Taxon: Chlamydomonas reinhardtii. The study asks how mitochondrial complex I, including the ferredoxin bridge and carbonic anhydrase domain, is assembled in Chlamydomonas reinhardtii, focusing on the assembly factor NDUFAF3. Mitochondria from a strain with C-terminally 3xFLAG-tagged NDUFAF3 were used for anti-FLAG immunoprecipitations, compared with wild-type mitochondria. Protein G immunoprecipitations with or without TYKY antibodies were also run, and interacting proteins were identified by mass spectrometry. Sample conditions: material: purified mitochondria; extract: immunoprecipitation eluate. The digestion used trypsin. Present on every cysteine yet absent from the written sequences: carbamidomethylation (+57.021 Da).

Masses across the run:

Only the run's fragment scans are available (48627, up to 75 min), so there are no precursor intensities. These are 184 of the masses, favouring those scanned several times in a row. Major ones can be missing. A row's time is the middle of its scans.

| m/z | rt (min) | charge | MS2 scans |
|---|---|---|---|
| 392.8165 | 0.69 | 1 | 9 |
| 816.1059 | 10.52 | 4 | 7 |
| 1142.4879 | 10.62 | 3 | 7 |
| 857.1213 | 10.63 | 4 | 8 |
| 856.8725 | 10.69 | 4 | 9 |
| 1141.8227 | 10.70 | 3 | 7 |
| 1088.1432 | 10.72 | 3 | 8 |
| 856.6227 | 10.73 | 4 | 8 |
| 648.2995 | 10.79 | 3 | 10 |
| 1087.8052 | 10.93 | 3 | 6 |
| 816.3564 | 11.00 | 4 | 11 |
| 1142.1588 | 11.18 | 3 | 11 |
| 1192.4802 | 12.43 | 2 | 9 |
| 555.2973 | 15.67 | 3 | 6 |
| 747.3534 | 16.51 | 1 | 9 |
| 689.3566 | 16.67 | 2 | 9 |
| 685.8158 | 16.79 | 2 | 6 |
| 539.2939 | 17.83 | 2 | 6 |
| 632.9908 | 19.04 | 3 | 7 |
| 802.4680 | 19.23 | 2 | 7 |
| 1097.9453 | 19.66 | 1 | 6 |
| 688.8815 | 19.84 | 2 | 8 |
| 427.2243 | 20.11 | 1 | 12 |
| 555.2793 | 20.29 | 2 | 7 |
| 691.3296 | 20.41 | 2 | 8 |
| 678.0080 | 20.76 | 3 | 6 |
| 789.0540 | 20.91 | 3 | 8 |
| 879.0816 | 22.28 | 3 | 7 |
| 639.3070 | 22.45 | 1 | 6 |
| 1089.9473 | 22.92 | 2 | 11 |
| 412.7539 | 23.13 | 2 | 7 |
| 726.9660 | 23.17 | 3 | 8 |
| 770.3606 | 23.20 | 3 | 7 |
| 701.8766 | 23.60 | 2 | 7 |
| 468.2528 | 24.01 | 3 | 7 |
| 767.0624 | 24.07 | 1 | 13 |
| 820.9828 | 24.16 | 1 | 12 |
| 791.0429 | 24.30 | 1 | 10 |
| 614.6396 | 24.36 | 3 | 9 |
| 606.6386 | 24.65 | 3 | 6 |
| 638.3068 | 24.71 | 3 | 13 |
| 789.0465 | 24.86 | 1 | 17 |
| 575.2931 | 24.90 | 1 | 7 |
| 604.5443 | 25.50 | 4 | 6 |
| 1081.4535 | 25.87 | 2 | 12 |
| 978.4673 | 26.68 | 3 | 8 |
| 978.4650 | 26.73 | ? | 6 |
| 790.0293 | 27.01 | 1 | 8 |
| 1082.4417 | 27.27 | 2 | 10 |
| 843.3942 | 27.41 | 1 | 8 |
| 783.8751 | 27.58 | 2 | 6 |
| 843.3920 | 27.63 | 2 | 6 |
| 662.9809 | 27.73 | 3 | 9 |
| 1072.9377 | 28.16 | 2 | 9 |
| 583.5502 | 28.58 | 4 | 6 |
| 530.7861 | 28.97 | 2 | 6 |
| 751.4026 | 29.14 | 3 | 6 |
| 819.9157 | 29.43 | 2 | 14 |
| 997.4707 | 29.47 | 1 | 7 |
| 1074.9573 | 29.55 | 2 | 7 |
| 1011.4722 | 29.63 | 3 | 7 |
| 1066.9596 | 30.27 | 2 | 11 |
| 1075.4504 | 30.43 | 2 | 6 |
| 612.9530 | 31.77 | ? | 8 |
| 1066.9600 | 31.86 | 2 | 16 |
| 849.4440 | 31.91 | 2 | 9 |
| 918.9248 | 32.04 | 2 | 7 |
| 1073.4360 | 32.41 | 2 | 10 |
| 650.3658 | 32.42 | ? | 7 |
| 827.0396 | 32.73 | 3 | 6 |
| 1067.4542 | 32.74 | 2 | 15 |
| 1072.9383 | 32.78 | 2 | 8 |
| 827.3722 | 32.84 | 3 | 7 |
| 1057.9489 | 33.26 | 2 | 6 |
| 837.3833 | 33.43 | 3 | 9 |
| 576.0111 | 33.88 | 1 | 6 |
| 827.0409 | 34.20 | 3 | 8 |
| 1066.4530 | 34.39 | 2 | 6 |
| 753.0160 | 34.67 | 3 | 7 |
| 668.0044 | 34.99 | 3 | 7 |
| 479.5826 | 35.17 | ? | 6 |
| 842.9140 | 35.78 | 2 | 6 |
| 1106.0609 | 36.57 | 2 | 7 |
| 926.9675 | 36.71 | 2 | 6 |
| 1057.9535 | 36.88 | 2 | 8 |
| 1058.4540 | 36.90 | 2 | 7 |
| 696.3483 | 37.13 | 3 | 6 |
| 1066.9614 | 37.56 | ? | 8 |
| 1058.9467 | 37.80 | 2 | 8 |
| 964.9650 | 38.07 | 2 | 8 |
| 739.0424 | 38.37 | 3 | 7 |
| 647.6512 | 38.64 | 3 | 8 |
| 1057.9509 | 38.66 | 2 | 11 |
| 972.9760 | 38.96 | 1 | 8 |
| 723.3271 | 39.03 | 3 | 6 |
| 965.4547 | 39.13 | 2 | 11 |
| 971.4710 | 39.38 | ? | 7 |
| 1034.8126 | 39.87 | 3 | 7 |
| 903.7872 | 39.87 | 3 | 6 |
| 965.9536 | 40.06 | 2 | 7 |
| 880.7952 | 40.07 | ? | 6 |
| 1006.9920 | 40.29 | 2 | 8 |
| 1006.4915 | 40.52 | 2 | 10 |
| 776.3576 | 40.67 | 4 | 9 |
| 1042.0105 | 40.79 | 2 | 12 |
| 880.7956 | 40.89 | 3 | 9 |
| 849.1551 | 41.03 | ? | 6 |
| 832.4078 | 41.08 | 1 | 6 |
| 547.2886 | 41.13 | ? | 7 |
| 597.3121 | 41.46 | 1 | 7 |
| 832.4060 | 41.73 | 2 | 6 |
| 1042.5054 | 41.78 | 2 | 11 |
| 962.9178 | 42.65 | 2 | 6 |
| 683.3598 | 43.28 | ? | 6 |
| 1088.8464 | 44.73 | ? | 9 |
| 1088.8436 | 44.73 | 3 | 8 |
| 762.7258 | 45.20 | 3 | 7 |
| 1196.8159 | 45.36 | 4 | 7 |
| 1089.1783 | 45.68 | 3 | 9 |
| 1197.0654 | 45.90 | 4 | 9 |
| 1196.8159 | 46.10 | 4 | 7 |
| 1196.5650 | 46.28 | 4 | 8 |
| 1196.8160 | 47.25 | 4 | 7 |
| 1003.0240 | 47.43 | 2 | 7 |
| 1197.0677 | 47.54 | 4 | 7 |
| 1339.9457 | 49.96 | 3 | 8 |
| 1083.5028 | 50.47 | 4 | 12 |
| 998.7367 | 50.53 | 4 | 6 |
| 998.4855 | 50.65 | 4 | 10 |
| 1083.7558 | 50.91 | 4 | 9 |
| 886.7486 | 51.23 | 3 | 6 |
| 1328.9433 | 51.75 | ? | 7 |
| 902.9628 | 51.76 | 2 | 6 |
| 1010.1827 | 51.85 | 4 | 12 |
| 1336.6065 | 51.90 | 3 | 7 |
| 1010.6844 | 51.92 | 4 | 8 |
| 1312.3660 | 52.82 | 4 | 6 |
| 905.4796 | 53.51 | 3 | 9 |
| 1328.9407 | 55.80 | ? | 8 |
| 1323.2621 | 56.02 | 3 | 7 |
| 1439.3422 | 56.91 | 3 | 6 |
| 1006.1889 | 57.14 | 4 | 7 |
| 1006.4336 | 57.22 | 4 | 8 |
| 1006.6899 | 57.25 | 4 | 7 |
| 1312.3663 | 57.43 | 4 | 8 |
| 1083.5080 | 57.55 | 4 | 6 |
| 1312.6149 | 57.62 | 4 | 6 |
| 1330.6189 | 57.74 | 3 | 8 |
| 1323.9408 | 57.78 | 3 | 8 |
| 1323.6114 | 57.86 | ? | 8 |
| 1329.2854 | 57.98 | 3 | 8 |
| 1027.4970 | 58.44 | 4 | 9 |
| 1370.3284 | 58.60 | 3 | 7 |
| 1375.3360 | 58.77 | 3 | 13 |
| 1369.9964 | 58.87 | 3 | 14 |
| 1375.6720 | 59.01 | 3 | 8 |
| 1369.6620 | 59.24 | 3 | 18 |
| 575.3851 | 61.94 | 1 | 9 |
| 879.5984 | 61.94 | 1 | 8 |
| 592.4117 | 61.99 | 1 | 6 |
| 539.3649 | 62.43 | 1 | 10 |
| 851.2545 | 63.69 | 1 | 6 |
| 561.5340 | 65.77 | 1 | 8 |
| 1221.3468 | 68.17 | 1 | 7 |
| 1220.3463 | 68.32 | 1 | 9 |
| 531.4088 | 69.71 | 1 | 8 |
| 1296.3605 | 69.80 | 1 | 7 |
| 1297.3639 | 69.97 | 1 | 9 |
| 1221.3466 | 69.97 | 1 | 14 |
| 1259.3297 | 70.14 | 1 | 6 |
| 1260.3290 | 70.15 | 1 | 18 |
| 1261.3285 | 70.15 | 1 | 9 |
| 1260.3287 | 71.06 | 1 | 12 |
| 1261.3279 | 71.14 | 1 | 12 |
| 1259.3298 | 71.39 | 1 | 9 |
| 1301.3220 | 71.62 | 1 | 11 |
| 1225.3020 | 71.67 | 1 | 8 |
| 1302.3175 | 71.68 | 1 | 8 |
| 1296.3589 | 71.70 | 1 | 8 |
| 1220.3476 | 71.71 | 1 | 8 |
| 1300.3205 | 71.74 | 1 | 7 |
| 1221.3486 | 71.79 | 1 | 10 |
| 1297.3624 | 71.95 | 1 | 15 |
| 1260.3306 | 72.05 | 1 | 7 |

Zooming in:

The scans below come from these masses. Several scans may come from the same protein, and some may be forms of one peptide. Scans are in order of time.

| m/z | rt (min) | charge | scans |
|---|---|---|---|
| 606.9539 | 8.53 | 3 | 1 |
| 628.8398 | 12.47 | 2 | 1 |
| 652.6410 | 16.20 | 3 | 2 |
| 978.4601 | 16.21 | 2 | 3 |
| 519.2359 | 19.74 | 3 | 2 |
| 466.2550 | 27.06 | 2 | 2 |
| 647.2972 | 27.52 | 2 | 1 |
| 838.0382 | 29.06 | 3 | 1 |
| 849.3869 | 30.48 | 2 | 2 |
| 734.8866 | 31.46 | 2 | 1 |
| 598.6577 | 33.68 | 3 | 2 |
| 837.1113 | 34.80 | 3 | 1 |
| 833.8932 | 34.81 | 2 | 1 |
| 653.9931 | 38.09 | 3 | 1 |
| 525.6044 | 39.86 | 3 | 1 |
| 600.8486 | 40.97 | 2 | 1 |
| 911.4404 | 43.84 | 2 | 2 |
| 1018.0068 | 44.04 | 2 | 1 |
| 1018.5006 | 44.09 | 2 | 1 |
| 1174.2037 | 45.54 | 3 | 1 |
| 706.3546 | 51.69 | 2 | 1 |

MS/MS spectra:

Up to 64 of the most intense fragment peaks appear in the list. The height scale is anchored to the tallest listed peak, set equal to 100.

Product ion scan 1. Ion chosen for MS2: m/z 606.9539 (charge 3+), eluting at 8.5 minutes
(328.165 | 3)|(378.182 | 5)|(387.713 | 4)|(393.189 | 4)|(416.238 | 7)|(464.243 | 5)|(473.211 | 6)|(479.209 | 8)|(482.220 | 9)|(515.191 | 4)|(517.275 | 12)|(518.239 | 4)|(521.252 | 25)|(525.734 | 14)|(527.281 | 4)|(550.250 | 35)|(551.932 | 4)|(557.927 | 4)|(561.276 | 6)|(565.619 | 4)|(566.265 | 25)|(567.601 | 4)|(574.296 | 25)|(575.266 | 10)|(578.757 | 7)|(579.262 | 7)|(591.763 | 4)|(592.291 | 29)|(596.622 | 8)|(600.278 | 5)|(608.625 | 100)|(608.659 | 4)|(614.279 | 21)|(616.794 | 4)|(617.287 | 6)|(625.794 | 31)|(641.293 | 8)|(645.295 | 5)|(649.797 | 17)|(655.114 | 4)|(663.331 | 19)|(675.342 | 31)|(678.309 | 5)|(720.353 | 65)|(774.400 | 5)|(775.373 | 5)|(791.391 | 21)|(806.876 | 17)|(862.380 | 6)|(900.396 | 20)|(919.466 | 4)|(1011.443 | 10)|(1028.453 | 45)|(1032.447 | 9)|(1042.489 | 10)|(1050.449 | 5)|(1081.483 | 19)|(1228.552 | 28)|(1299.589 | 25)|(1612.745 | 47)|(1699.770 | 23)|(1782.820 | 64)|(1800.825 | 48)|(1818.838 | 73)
Matched peaks:
464.24: y(4)
521.25: y(5)
592.29: y(6)
663.33: y(7)
720.35: y(8)
791.39: y(9)
900.40: b(12)
479.21: b(13)²⁺
1028.45: b(14)
550.25: b(15)²⁺
578.76: b(16)²⁺
614.28: b(17)²⁺
649.80: b(18)²⁺
678.31: b(19)²⁺
1612.75: b(21)
806.88: b(21)²⁺
1699.77: b(22)
575.27: y(6)-NH3
1011.44: b(14)-NH3
1081.48: b(15)-H2O
641.29: b(18)-NH3²⁺
1818.84: parent
579.26: b(16)²⁺ iso1
Proposed peptide: GGRGGAAGGDGSGAAGAAGKEST
How sure: 0.90

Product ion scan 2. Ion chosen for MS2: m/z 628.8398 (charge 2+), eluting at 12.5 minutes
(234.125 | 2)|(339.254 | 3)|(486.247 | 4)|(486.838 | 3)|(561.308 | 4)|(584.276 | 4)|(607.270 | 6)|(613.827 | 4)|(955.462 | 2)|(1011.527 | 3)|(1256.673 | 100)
Matched peaks:
561.31: y(5)
486.25: b(5)
1011.53: b(10)
1256.67: parent
Proposed peptide: SGGQRPLSVEAR
How sure: 0.90

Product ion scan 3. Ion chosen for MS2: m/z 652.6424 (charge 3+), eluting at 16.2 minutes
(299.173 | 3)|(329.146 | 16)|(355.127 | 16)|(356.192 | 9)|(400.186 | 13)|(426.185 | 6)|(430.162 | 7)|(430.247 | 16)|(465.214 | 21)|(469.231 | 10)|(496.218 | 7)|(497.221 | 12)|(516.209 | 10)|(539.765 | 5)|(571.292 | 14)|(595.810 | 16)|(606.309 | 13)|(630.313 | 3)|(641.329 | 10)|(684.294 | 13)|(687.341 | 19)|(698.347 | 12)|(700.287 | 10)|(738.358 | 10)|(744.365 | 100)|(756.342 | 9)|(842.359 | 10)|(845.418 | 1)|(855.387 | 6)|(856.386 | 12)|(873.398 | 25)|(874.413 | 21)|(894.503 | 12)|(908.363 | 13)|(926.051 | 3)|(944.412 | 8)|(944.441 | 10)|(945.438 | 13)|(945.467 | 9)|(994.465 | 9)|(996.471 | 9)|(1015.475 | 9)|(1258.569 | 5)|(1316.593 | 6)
Matched peaks:
430.25: y(4)
630.31: y(6)
687.34: y(7)
744.37: y(8)
873.40: y(9)
944.44: y(10)
1015.48: y(11)
1258.57: y(14)
641.33: b(8)
698.35: b(9)
855.39: y(9)-H2O
856.39: y(9)-NH3
756.34: y(18)-NH3²⁺
994.47: b(13)-H2O
329.15: internal DAAA
Proposed peptide: AVDAAAAAGDGAAAEGGAEAPSR
How sure: 0.90

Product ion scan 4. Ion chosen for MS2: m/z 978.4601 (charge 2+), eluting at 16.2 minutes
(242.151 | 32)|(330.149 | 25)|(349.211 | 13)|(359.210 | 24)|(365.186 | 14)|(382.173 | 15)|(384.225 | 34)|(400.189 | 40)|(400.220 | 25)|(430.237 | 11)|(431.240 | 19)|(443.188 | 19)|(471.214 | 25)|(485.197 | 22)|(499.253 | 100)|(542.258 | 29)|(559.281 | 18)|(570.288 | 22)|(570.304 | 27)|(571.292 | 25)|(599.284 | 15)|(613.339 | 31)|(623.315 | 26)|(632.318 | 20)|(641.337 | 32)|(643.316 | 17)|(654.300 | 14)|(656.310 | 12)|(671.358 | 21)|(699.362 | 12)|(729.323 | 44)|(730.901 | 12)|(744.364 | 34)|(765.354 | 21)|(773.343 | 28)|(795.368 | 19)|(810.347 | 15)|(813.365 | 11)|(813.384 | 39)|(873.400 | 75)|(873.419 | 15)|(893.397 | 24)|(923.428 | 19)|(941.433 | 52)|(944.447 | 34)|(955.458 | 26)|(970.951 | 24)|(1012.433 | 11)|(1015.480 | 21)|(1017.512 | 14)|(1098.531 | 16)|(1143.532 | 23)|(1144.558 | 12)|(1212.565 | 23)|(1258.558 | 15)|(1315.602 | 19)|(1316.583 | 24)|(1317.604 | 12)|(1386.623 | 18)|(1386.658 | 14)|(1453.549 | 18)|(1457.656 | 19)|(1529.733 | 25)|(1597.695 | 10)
The same neutral mass as scan 3, at another charge and at about the same time. The peaks in common include scan 3's b(8), y(4), y(8), y(9), y(10), y(11) and y(14).
Matched peaks:
359.21: y(3)
430.24: y(4)
559.28: y(5)
744.36: y(8)
873.40: y(9)
944.45: y(10)
1015.48: y(11)
1143.53: y(13)
1258.56: y(14)
1315.60: y(15)
1386.62: y(16)
1457.66: y(17)
729.32: y(17)²⁺
893.40: y(21)²⁺
499.25: b(6)
570.29: b(7)
641.34: b(8)
813.37: b(10)
941.43: b(12)
1212.57: b(15)
1597.70: b(20)
542.26: y(5)-NH3
623.32: b(8)-H2O
795.37: b(10)-H2O
923.43: b(12)-H2O
Proposed peptide: AVDAAAAAGDGAAAEGGAEAPSR
How sure: 0.99

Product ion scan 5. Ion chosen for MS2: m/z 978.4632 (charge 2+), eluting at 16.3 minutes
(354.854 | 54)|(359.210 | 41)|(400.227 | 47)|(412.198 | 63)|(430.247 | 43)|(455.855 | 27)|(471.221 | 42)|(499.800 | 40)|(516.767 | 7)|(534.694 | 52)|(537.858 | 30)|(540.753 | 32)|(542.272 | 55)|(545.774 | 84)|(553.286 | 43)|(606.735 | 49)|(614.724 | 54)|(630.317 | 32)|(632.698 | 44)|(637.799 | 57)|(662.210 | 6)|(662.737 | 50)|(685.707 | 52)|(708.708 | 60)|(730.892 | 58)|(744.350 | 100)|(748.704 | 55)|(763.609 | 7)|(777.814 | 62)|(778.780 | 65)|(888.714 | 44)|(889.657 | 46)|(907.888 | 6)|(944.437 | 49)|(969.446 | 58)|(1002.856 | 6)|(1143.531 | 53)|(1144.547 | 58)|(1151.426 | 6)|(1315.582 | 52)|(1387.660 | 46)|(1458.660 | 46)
Same precursor as scan 4 and at about the same time. The peaks in common include scan 4's y(10), y(13) and y(15).
Matched peaks:
630.32: y(6)
944.44: y(10)
1143.53: y(13)
1315.58: y(15)
969.45: parent-H2O²⁺
Proposed peptide: AVDAAAAAGDGAAAEGGAEAPSR
How sure: 0.90

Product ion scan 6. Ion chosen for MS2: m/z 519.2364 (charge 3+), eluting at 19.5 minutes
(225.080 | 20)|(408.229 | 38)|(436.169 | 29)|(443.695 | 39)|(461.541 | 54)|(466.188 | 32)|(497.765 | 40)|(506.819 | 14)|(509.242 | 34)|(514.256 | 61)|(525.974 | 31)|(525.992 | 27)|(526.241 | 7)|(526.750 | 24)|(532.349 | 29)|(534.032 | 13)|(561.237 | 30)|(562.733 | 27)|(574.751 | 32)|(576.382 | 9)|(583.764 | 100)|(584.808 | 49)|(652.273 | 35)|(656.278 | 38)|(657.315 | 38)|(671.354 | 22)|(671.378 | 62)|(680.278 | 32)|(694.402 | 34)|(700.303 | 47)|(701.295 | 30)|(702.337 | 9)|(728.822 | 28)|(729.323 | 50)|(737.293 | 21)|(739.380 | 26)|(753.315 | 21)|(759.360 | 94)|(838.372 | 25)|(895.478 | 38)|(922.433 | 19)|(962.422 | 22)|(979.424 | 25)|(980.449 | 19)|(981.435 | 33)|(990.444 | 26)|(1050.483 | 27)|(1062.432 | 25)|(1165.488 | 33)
Matched peaks:
514.26: y(4)
702.34: y(6)
759.36: y(7)
922.43: y(8)
979.42: y(9)
1050.48: y(10)
1165.49: y(11)
700.30: y(13)²⁺
728.82: y(14)²⁺
962.42: y(9)-NH3
574.75: y(11)-NH3²⁺
Proposed peptide: VGSFDAGYGSTHMAR
How sure: 0.99

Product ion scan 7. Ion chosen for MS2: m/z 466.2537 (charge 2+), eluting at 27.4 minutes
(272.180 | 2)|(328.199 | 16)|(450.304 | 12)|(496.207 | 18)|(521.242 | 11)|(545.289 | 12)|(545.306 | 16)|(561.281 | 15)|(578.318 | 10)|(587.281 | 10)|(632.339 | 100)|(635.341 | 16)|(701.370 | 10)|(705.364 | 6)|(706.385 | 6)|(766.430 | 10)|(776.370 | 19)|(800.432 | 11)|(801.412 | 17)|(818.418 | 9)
Matched peaks:
545.31: y(5)
632.34: y(6)
818.42: y(7)
587.28: b(5)
328.20: y(3)-NH3
272.18: a(2)
Proposed peptide: LWSEALGR
How sure: 0.90

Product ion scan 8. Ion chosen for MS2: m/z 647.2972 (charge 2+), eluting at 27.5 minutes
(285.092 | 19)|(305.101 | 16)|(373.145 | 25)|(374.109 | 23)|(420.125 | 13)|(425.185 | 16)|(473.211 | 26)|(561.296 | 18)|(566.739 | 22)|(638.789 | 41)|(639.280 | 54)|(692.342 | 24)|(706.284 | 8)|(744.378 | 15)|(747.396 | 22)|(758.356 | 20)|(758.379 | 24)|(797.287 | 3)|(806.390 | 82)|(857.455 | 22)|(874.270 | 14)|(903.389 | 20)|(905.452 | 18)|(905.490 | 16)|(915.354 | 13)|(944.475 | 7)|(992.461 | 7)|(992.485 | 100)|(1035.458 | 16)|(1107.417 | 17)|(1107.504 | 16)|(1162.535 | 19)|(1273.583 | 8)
Matched peaks:
561.30: y(5)
692.34: y(6)
806.39: y(7)
905.45: y(8)
992.49: y(9)
1107.50: y(10)
638.79: parent-NH3²⁺
Proposed peptide: WDSVNMESVAR
How sure: 0.99

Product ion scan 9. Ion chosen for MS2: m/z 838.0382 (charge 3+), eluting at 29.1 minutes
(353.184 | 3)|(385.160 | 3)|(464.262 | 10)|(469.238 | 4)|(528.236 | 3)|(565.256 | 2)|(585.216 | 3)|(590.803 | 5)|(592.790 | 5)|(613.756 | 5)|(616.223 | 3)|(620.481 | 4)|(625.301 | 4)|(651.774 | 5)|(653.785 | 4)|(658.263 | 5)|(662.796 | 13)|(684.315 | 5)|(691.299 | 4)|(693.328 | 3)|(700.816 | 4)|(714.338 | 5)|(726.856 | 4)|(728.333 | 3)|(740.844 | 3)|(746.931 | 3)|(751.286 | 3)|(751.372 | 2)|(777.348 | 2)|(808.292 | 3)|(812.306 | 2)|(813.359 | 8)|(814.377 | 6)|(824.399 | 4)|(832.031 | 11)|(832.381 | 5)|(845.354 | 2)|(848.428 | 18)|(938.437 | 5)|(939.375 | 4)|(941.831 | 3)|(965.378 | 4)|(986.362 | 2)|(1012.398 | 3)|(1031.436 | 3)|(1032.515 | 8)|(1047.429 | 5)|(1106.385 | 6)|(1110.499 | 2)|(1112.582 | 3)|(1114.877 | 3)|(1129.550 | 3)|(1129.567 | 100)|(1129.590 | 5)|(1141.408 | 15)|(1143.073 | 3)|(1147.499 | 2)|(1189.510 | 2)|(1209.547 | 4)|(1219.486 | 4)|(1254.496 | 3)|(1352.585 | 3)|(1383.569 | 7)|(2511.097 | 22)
Matched peaks:
464.26: y(4)
751.37: y(7)
848.43: y(8)
1032.52: y(10)
1129.57: y(11)
938.44: y(18)²⁺
751.29: b(9)
939.38: b(11)
1141.41: b(13)
1254.50: b(14)
1383.57: b(15)
832.03: parent-H2O³⁺
832.38: parent-NH3³⁺
353.18: internal PSPA
Proposed peptide: SSGSGSSSNSTSDIEPPSPATDFAAR
How sure: 0.90

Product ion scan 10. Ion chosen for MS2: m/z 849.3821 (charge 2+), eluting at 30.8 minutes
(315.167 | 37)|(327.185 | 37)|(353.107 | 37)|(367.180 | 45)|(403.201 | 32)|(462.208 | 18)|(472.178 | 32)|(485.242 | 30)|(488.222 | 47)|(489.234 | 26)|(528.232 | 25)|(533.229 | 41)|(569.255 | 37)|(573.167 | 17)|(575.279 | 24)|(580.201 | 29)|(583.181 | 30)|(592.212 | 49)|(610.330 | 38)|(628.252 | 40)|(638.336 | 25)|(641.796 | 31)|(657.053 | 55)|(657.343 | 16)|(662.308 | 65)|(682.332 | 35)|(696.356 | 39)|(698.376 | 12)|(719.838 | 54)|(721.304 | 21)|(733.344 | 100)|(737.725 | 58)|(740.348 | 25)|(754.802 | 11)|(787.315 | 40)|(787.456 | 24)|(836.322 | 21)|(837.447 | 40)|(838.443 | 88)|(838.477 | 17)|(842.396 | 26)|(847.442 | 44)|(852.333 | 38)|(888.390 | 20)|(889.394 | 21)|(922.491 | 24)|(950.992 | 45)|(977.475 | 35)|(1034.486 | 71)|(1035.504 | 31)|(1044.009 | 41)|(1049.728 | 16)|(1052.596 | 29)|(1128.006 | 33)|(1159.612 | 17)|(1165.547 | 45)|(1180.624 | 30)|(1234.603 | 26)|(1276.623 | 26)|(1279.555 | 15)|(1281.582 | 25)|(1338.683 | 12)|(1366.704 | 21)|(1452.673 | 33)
Matched peaks:
575.28: y(5)
662.31: y(6)
733.34: y(7)
977.48: y(9)
489.23: y(9)²⁺
1034.49: y(10)
1165.55: y(11)
1279.56: y(12)
740.35: y(14)²⁺
533.23: b(5)
721.30: b(7)
852.33: b(8)
315.17: internal SLN
403.20: internal MLAS
Proposed peptide: AM(ox)SLNMGMLASNDQAK
How sure: 0.98

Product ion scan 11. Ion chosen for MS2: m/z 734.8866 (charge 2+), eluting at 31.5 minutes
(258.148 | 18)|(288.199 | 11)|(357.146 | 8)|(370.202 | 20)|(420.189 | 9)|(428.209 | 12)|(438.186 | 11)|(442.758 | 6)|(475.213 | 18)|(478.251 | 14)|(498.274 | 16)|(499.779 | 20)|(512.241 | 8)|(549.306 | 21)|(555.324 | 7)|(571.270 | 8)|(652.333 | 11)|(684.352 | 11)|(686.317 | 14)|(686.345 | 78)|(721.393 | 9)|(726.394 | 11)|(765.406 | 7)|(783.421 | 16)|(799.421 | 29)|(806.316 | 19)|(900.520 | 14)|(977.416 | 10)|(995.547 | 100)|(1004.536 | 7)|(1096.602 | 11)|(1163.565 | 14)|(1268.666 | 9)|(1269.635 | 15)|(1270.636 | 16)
Matched peaks:
288.20: y(2)
686.35: y(6)
799.42: y(7)
995.55: y(9)
498.27: y(9)²⁺
1096.60: y(10)
1268.67: y(12)
684.35: y(13)²⁺
571.27: b(6)
783.42: b(8)
652.33: b(7)-H2O
765.41: b(8)-H2O
1163.57: b(12)-H2O
Proposed peptide: TVN(deam)GTPVLPADDLR
How sure: 0.95

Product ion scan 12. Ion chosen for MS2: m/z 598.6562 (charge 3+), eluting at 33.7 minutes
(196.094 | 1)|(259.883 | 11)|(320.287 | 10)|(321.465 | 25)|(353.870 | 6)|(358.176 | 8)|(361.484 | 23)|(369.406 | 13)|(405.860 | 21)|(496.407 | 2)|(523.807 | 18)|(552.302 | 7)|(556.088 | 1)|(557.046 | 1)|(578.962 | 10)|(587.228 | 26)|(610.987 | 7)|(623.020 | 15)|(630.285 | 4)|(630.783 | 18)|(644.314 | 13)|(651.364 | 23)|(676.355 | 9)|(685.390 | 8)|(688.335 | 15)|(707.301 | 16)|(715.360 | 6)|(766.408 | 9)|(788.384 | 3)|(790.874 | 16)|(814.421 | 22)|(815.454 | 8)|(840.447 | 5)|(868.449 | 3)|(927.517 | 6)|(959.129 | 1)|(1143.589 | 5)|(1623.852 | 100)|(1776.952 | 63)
Matched peaks:
552.30: y(4)
651.36: y(5)
766.41: y(6)
1623.85: y(14)
685.39: b(7)
814.42: b(8)
927.52: b(9)
1143.59: b(11)
Proposed peptide: VASLGKEELTDVIYEK
How sure: 0.90

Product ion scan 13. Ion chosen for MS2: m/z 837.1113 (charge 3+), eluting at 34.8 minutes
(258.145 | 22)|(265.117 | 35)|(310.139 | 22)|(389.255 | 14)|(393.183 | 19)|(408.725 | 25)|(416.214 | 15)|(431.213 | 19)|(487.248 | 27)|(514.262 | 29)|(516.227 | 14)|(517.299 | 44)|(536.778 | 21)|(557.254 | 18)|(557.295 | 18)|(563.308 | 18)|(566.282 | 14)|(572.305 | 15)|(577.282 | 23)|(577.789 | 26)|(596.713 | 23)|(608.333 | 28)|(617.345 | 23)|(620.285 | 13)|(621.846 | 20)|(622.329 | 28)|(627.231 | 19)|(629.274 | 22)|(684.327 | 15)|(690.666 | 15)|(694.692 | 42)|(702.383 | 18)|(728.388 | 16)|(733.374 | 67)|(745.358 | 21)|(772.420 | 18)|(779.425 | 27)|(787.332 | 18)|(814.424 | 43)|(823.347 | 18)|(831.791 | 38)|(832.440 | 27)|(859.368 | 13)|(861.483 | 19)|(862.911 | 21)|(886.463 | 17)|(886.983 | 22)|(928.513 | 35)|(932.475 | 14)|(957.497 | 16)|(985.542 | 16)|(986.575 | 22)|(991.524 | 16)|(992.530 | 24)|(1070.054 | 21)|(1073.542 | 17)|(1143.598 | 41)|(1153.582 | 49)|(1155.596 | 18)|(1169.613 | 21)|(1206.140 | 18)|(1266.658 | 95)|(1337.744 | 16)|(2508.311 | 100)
Matched peaks:
517.30: y(5)
733.37: y(7)
861.48: y(8)
1153.58: y(10)
577.28: y(10)²⁺
1266.66: y(11)
1169.61: y(21)²⁺
258.15: b(3)
814.42: b(8)
1143.60: b(11)
572.31: b(11)²⁺
487.25: y(9)-NH3²⁺
1337.74: b(13)-H2O
2508.31: parent
577.79: y(10)²⁺ iso1
Proposed peptide: VASLGKEELTDVIYEKSEEGIAK isolated at M+1
How sure: 0.90

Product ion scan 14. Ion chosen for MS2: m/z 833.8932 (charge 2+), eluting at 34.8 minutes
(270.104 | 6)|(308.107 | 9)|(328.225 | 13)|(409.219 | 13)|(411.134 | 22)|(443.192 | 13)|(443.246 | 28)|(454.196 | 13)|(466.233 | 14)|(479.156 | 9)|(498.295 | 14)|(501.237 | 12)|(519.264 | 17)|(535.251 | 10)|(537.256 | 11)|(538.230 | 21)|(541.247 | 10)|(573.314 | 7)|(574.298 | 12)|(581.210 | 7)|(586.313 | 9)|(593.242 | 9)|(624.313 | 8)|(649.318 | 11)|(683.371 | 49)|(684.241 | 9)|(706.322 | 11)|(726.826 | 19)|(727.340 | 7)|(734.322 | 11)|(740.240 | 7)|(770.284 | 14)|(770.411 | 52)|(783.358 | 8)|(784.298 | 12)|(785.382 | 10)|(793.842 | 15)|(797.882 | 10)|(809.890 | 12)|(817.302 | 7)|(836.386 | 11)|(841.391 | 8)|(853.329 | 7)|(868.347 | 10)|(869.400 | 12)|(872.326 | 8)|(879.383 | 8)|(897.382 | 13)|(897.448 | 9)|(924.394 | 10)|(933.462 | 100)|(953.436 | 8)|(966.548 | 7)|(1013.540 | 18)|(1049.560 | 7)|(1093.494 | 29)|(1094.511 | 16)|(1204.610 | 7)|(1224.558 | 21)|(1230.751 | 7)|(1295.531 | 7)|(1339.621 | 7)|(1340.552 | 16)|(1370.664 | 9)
Matched peaks:
586.31: y(6)
683.37: y(7)
770.41: y(8)
933.46: y(9)
1093.49: y(10)
1224.56: y(11)
726.83: y(13)²⁺
783.36: y(14)²⁺
328.23: b(3)
443.25: b(4)
574.30: b(5)
734.32: b(6)
897.38: b(7)
879.38: b(7)-H2O
706.32: a(6)
411.13: internal CYS
Proposed peptide: TIIDMCYSPPVDGAK
How sure: 0.99

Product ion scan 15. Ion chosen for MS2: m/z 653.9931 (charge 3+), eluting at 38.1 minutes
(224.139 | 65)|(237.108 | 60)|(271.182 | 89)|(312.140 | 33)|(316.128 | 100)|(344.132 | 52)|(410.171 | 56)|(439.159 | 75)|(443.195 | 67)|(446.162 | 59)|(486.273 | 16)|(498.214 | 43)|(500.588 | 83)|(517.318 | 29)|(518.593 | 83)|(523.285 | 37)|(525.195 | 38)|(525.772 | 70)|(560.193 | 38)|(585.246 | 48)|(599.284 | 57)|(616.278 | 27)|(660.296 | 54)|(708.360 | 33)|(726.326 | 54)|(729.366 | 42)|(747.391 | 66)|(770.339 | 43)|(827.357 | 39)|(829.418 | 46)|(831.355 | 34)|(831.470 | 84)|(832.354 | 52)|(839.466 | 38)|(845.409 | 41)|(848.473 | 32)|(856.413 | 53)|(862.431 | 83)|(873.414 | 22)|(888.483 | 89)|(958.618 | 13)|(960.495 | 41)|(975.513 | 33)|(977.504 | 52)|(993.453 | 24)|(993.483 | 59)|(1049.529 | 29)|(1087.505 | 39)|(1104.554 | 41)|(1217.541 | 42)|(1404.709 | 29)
Matched peaks: -
Proposed peptide: none found

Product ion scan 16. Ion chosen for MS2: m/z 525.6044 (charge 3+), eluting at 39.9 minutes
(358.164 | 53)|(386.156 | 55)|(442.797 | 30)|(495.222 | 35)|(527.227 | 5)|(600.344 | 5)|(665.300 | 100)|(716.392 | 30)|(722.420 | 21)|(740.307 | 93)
Matched peaks:
722.42: y(6)
495.22: b(4)
740.31: b(7)
358.16: internal IED
Proposed peptide: HIEDMGGLDAYLIK
How sure: 0.60

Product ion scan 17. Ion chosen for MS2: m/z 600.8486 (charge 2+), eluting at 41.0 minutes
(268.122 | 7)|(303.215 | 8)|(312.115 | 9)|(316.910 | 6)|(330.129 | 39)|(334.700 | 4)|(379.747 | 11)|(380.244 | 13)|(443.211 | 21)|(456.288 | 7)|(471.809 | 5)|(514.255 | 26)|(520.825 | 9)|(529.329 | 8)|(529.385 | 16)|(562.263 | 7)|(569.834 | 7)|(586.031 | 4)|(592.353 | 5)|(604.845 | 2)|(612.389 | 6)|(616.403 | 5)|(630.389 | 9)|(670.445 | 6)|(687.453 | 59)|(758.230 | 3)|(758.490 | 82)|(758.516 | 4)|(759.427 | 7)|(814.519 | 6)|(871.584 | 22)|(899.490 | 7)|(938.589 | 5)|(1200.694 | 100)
Matched peaks:
303.22: y(2)
529.39: y(4)
616.40: y(5)
687.45: y(6)
758.49: y(7)
379.75: y(7)²⁺
871.58: y(8)
471.81: y(9)²⁺
529.33: y(10)²⁺
330.13: b(3)
443.21: b(4)
514.26: b(5)
312.12: b(3)-H2O
1200.69: parent
Proposed peptide: (ac)-TDALAASLLRK
How sure: 0.99

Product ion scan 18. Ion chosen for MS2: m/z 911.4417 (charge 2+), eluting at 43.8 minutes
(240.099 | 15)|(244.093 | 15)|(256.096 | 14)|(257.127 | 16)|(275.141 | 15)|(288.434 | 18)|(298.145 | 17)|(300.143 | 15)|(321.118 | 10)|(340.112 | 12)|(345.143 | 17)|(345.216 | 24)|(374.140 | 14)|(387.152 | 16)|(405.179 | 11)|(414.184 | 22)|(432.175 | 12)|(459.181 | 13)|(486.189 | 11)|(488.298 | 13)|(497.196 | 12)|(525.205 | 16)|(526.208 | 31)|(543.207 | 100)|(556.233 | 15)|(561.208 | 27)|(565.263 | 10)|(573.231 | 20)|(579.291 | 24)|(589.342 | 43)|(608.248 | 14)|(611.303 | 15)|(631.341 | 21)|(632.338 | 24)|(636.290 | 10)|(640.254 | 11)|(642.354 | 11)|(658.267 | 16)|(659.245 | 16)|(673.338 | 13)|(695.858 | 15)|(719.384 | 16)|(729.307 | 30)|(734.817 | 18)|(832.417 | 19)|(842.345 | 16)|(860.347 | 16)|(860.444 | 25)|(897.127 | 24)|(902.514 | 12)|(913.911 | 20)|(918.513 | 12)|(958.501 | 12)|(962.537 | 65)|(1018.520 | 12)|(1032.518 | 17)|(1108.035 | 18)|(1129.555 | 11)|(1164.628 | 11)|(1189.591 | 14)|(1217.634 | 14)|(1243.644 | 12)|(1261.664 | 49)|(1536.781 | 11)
Matched peaks:
345.22: y(3)
589.34: y(5)
962.54: y(8)
1164.63: y(10)
1261.66: y(11)
631.34: y(11)²⁺
695.86: y(12)²⁺
832.42: y(15)²⁺
345.14: b(4)
432.18: b(5)
561.21: b(6)
658.27: b(7)
729.31: b(8)
860.35: b(9)
1243.64: y(11)-H2O
543.21: b(6)-H2O
640.25: b(7)-H2O
842.35: b(9)-H2O
673.34: internal PAMPYI
719.38: internal PYIMLT
Proposed peptide: SAEGSEPAMPYIMLTPK
How sure: 0.99

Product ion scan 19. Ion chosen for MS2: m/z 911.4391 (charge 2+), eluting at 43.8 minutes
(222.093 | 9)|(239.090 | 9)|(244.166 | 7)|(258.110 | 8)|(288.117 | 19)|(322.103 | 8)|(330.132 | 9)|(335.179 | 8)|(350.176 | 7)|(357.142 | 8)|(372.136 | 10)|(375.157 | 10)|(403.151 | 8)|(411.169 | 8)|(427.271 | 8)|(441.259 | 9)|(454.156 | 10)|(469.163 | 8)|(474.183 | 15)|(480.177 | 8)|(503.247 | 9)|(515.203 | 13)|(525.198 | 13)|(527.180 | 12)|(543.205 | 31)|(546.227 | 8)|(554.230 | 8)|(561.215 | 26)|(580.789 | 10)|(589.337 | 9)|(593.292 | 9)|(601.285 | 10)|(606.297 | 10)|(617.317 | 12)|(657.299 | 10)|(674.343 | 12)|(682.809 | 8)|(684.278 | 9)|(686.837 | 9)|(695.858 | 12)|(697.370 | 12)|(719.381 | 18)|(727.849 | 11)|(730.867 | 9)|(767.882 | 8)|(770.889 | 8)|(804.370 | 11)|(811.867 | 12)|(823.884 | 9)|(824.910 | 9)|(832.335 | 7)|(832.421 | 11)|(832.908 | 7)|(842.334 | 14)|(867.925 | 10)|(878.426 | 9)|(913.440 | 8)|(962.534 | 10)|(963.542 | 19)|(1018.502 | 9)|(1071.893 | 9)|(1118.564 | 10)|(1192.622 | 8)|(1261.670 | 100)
Same precursor as scan 18 and at about the same time. The peaks in common include that scan's b(6), y(5), y(8), y(11), y(12)²⁺ and y(15)²⁺.
Matched peaks:
244.17: y(2)
589.34: y(5)
962.53: y(8)
1261.67: y(11)
695.86: y(12)²⁺
767.88: y(14)²⁺
832.42: y(15)²⁺
867.93: y(16)²⁺
288.12: b(3)
561.22: b(6)
730.87: y(13)-NH3²⁺
823.88: y(15)-NH3²⁺
543.21: b(6)-H2O
842.33: b(9)-H2O
258.11: internal AEG
719.38: internal PYIMLT
Proposed peptide: SAEGSEPAMPYIMLTPK
How sure: 0.99

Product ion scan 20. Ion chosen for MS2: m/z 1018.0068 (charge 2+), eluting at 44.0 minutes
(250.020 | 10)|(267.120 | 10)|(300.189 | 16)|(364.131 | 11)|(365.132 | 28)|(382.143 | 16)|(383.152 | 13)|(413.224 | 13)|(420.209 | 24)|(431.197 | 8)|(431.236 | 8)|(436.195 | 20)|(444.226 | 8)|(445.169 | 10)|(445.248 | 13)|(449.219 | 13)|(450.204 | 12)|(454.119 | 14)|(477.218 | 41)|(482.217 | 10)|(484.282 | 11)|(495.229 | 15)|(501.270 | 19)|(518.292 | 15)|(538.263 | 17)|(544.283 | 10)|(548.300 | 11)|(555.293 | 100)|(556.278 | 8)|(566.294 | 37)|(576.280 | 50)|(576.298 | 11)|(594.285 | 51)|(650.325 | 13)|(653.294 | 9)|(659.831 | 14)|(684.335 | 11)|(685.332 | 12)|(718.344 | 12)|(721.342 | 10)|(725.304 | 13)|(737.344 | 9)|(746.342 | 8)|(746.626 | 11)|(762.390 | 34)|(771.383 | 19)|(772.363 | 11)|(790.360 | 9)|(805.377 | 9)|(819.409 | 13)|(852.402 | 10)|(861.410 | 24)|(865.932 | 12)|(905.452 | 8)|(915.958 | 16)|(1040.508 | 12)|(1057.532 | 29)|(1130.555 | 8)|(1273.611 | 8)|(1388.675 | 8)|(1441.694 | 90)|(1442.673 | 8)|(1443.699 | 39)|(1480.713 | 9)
Matched peaks:
555.29: y(5)
684.34: y(6)
1057.53: y(9)
1273.61: y(11)
1441.69: y(13)
721.34: y(13)²⁺
382.14: b(3)
495.23: b(4)
594.29: b(5)
762.39: b(7)
1480.71: b(13)
538.26: y(5)-NH3
1040.51: y(9)-NH3
364.13: b(3)-H2O
477.22: b(4)-H2O
576.28: b(5)-H2O
267.12: a(2)
431.24: internal MSLV
Proposed peptide: YMSLVPADTPYLEPPEGR
How sure: 0.90

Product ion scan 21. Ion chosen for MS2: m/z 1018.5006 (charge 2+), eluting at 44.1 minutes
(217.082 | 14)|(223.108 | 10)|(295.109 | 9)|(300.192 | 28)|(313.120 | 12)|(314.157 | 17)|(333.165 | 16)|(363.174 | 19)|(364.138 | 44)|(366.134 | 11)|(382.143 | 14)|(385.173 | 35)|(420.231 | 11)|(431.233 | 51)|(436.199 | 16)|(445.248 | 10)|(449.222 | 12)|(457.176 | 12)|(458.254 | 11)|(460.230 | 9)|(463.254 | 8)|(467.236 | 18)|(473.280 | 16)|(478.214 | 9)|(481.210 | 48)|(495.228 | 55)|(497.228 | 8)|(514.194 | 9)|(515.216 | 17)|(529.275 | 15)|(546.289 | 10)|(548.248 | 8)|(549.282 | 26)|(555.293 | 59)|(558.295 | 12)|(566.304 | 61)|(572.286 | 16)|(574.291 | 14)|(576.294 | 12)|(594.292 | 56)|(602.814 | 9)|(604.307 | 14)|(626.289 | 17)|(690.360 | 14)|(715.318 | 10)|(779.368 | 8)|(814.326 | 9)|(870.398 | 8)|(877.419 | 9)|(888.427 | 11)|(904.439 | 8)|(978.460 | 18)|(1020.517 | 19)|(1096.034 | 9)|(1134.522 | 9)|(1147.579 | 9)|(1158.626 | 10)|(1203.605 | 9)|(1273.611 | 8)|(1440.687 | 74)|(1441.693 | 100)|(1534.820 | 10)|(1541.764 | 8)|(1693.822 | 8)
Matched peaks:
555.29: y(5)
529.28: y(9)²⁺
1273.61: y(11)
1441.69: y(13)
295.11: b(2)
382.14: b(3)
495.23: b(4)
594.29: b(5)
877.42: b(8)
978.46: b(9)
364.14: b(3)-H2O
576.29: b(5)-H2O
467.24: a(4)
566.30: a(5)
300.19: internal SLV
385.17: internal PADT
431.23: internal MSLV
Proposed peptide: YMSLVPADTPYLEPPEGR isolated at M+1
How sure: 0.85

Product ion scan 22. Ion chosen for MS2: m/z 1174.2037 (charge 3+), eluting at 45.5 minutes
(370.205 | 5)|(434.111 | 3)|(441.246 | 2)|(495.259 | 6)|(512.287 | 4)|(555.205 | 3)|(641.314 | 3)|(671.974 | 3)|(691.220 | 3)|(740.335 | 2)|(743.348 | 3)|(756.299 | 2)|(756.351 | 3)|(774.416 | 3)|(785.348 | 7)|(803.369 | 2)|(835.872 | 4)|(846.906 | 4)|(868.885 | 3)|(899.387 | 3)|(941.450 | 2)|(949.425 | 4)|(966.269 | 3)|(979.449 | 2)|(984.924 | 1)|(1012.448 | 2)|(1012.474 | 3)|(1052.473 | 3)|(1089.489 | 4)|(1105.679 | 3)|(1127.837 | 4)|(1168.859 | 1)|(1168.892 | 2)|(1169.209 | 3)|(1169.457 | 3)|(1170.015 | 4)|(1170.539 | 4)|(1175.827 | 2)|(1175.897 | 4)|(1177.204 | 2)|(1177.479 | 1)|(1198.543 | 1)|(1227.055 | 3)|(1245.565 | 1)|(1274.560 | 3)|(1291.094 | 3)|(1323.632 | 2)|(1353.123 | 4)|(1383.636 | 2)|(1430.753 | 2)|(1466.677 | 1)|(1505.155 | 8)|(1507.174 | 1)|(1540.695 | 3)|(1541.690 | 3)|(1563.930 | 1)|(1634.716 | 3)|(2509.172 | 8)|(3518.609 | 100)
Matched peaks:
1177.48: y(10)
984.92: y(18)²⁺
1170.02: y(21)²⁺
2509.17: y(23)
1505.16: y(28)²⁺
1540.70: y(29)²⁺
370.21: b(4)
441.25: b(5)
512.29: b(6)
641.31: b(7)
756.35: b(8)
941.45: b(10)
1012.47: b(11)
495.26: b(6)-NH3
1052.47: b(12)-NH3
Proposed peptide: AALNAAEDGQAGIQELGGNATMLFYHSEEGNEGR
How sure: 0.90

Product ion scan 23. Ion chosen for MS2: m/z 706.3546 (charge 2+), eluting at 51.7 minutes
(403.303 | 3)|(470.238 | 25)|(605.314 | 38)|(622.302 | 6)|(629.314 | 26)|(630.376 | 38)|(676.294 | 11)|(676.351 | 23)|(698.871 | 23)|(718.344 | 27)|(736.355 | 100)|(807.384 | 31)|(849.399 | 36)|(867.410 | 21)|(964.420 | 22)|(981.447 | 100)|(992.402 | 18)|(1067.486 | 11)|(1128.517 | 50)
Matched peaks:
605.31: y(5)
736.36: y(6)
867.41: y(7)
981.45: y(8)
1128.52: y(9)
676.35: b(6)
807.38: b(7)
718.34: y(6)-H2O
849.40: y(7)-H2O
964.42: y(8)-NH3
Proposed peptide: LGIFNMMSEELK
How sure: 0.90

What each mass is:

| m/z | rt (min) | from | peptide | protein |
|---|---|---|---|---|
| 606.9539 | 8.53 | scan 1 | GGRGGAAGGDGSGAAGAAGKEST | Mitochondrial ribosomal protein L28 (A0A2K3D077) |
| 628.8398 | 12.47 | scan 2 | SGGQRPLSVEAR | Uncharacterized protein (A0A2K3DBG6) |
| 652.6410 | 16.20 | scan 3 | AVDAAAAAGDGAAAEGGAEAPSR | Uncharacterized protein (A0A2K3DBG6) |
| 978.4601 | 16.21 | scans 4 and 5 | AVDAAAAAGDGAAAEGGAEAPSR | Uncharacterized protein (A0A2K3DBG6) |
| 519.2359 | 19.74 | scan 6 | VGSFDAGYGSTHMAR | 1,4-dihydroxy-2-naphthoyl-CoA synthase (A0A2K3E365) |
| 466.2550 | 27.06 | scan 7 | LWSEALGR | Mitochondrial ribosomal protein L28 (A0A2K3D077) |
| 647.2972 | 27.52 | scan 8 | WDSVNMESVAR | Uncharacterized protein (A0A2K3DBG6) |
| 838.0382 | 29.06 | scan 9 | SSGSGSSSNSTSDIEPPSPATDFAAR | Uncharacterized protein (A0A2K3DBG6) |
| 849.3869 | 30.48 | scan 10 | AM(ox)SLNMGMLASNDQAK | Mitochondrial substrate carrier protein (A0A2K3CVN0) |
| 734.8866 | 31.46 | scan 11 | TVN(deam)GTPVLPADDLR | Uncharacterized protein (A8ISA5) |
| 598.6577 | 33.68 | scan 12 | VASLGKEELTDVIYEK | 1,4-dihydroxy-2-naphthoyl-CoA synthase (A0A2K3E365) |
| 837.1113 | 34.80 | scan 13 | VASLGKEELTDVIYEKSEEGIAK isolated at M+1 | 1,4-dihydroxy-2-naphthoyl-CoA synthase (A0A2K3E365) |
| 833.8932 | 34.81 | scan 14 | TIIDMCYSPPVDGAK | Uncharacterized protein (A8ISA5) |
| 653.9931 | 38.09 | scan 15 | unknown | - |
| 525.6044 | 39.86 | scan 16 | HIEDMGGLDAYLIK (uncertain) | Mitochondrial ribosomal protein L28 (A0A2K3D077), if the peptide is right |
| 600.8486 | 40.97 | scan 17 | (ac)-TDALAASLLRK | E2 ubiquitin-conjugating enzyme (A8IYA3) |
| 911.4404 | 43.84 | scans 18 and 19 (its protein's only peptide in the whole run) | SAEGSEPAMPYIMLTPK | Uncharacterized protein (A8JEF8) (rests on one peptide) |
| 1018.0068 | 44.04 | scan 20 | YMSLVPADTPYLEPPEGR | Uncharacterized protein (A0A2K3DBG6) |
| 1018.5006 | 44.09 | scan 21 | YMSLVPADTPYLEPPEGR isolated at M+1 | Uncharacterized protein (A0A2K3DBG6) |
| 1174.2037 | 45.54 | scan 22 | AALNAAEDGQAGIQELGGNATMLFYHSEEGNEGR | 1,4-dihydroxy-2-naphthoyl-CoA synthase (A0A2K3E365) |
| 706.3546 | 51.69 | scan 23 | LGIFNMMSEELK | Mitochondrial substrate carrier protein (A0A2K3CVN0) |

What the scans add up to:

- Scans 1 and 7: 2 peptides of Mitochondrial ribosomal protein L28 (CHLRE_13g579150v5, A0A2K3D077). These scans cover residues 64-71 and 131-153 of its 153 residues. Scan 16 may belong here too.
- Scans 2, 3, 4, 5, 8, 9, 20 and 21: 5 peptides of Uncharacterized protein (CHLRE_10g455250v5, A0A2K3DBG6). These scans cover residues 22-47, 131-142, 254-276, 425-435 and 457-474 of its 640 residues.
- Scans 6, 12, 13 and 22: 4 peptides of 1,4-dihydroxy-2-naphthoyl-CoA synthase (CHLRE_02g114250v5, A0A2K3E365). These scans cover residues 88-110, 232-246 and 307-340 of its 358 residues.
- Scans 10 and 23: 2 peptides of Mitochondrial substrate carrier protein (CHLRE_16g672650v5, A0A2K3CVN0). These scans cover residues 60-71 and 153-168 of its 275 residues.
- Scans 11 and 14: 2 peptides of Uncharacterized protein (CHLRE_16g685400v5, A8ISA5). These scans cover residues 218-232 and 248-261 of its 355 residues.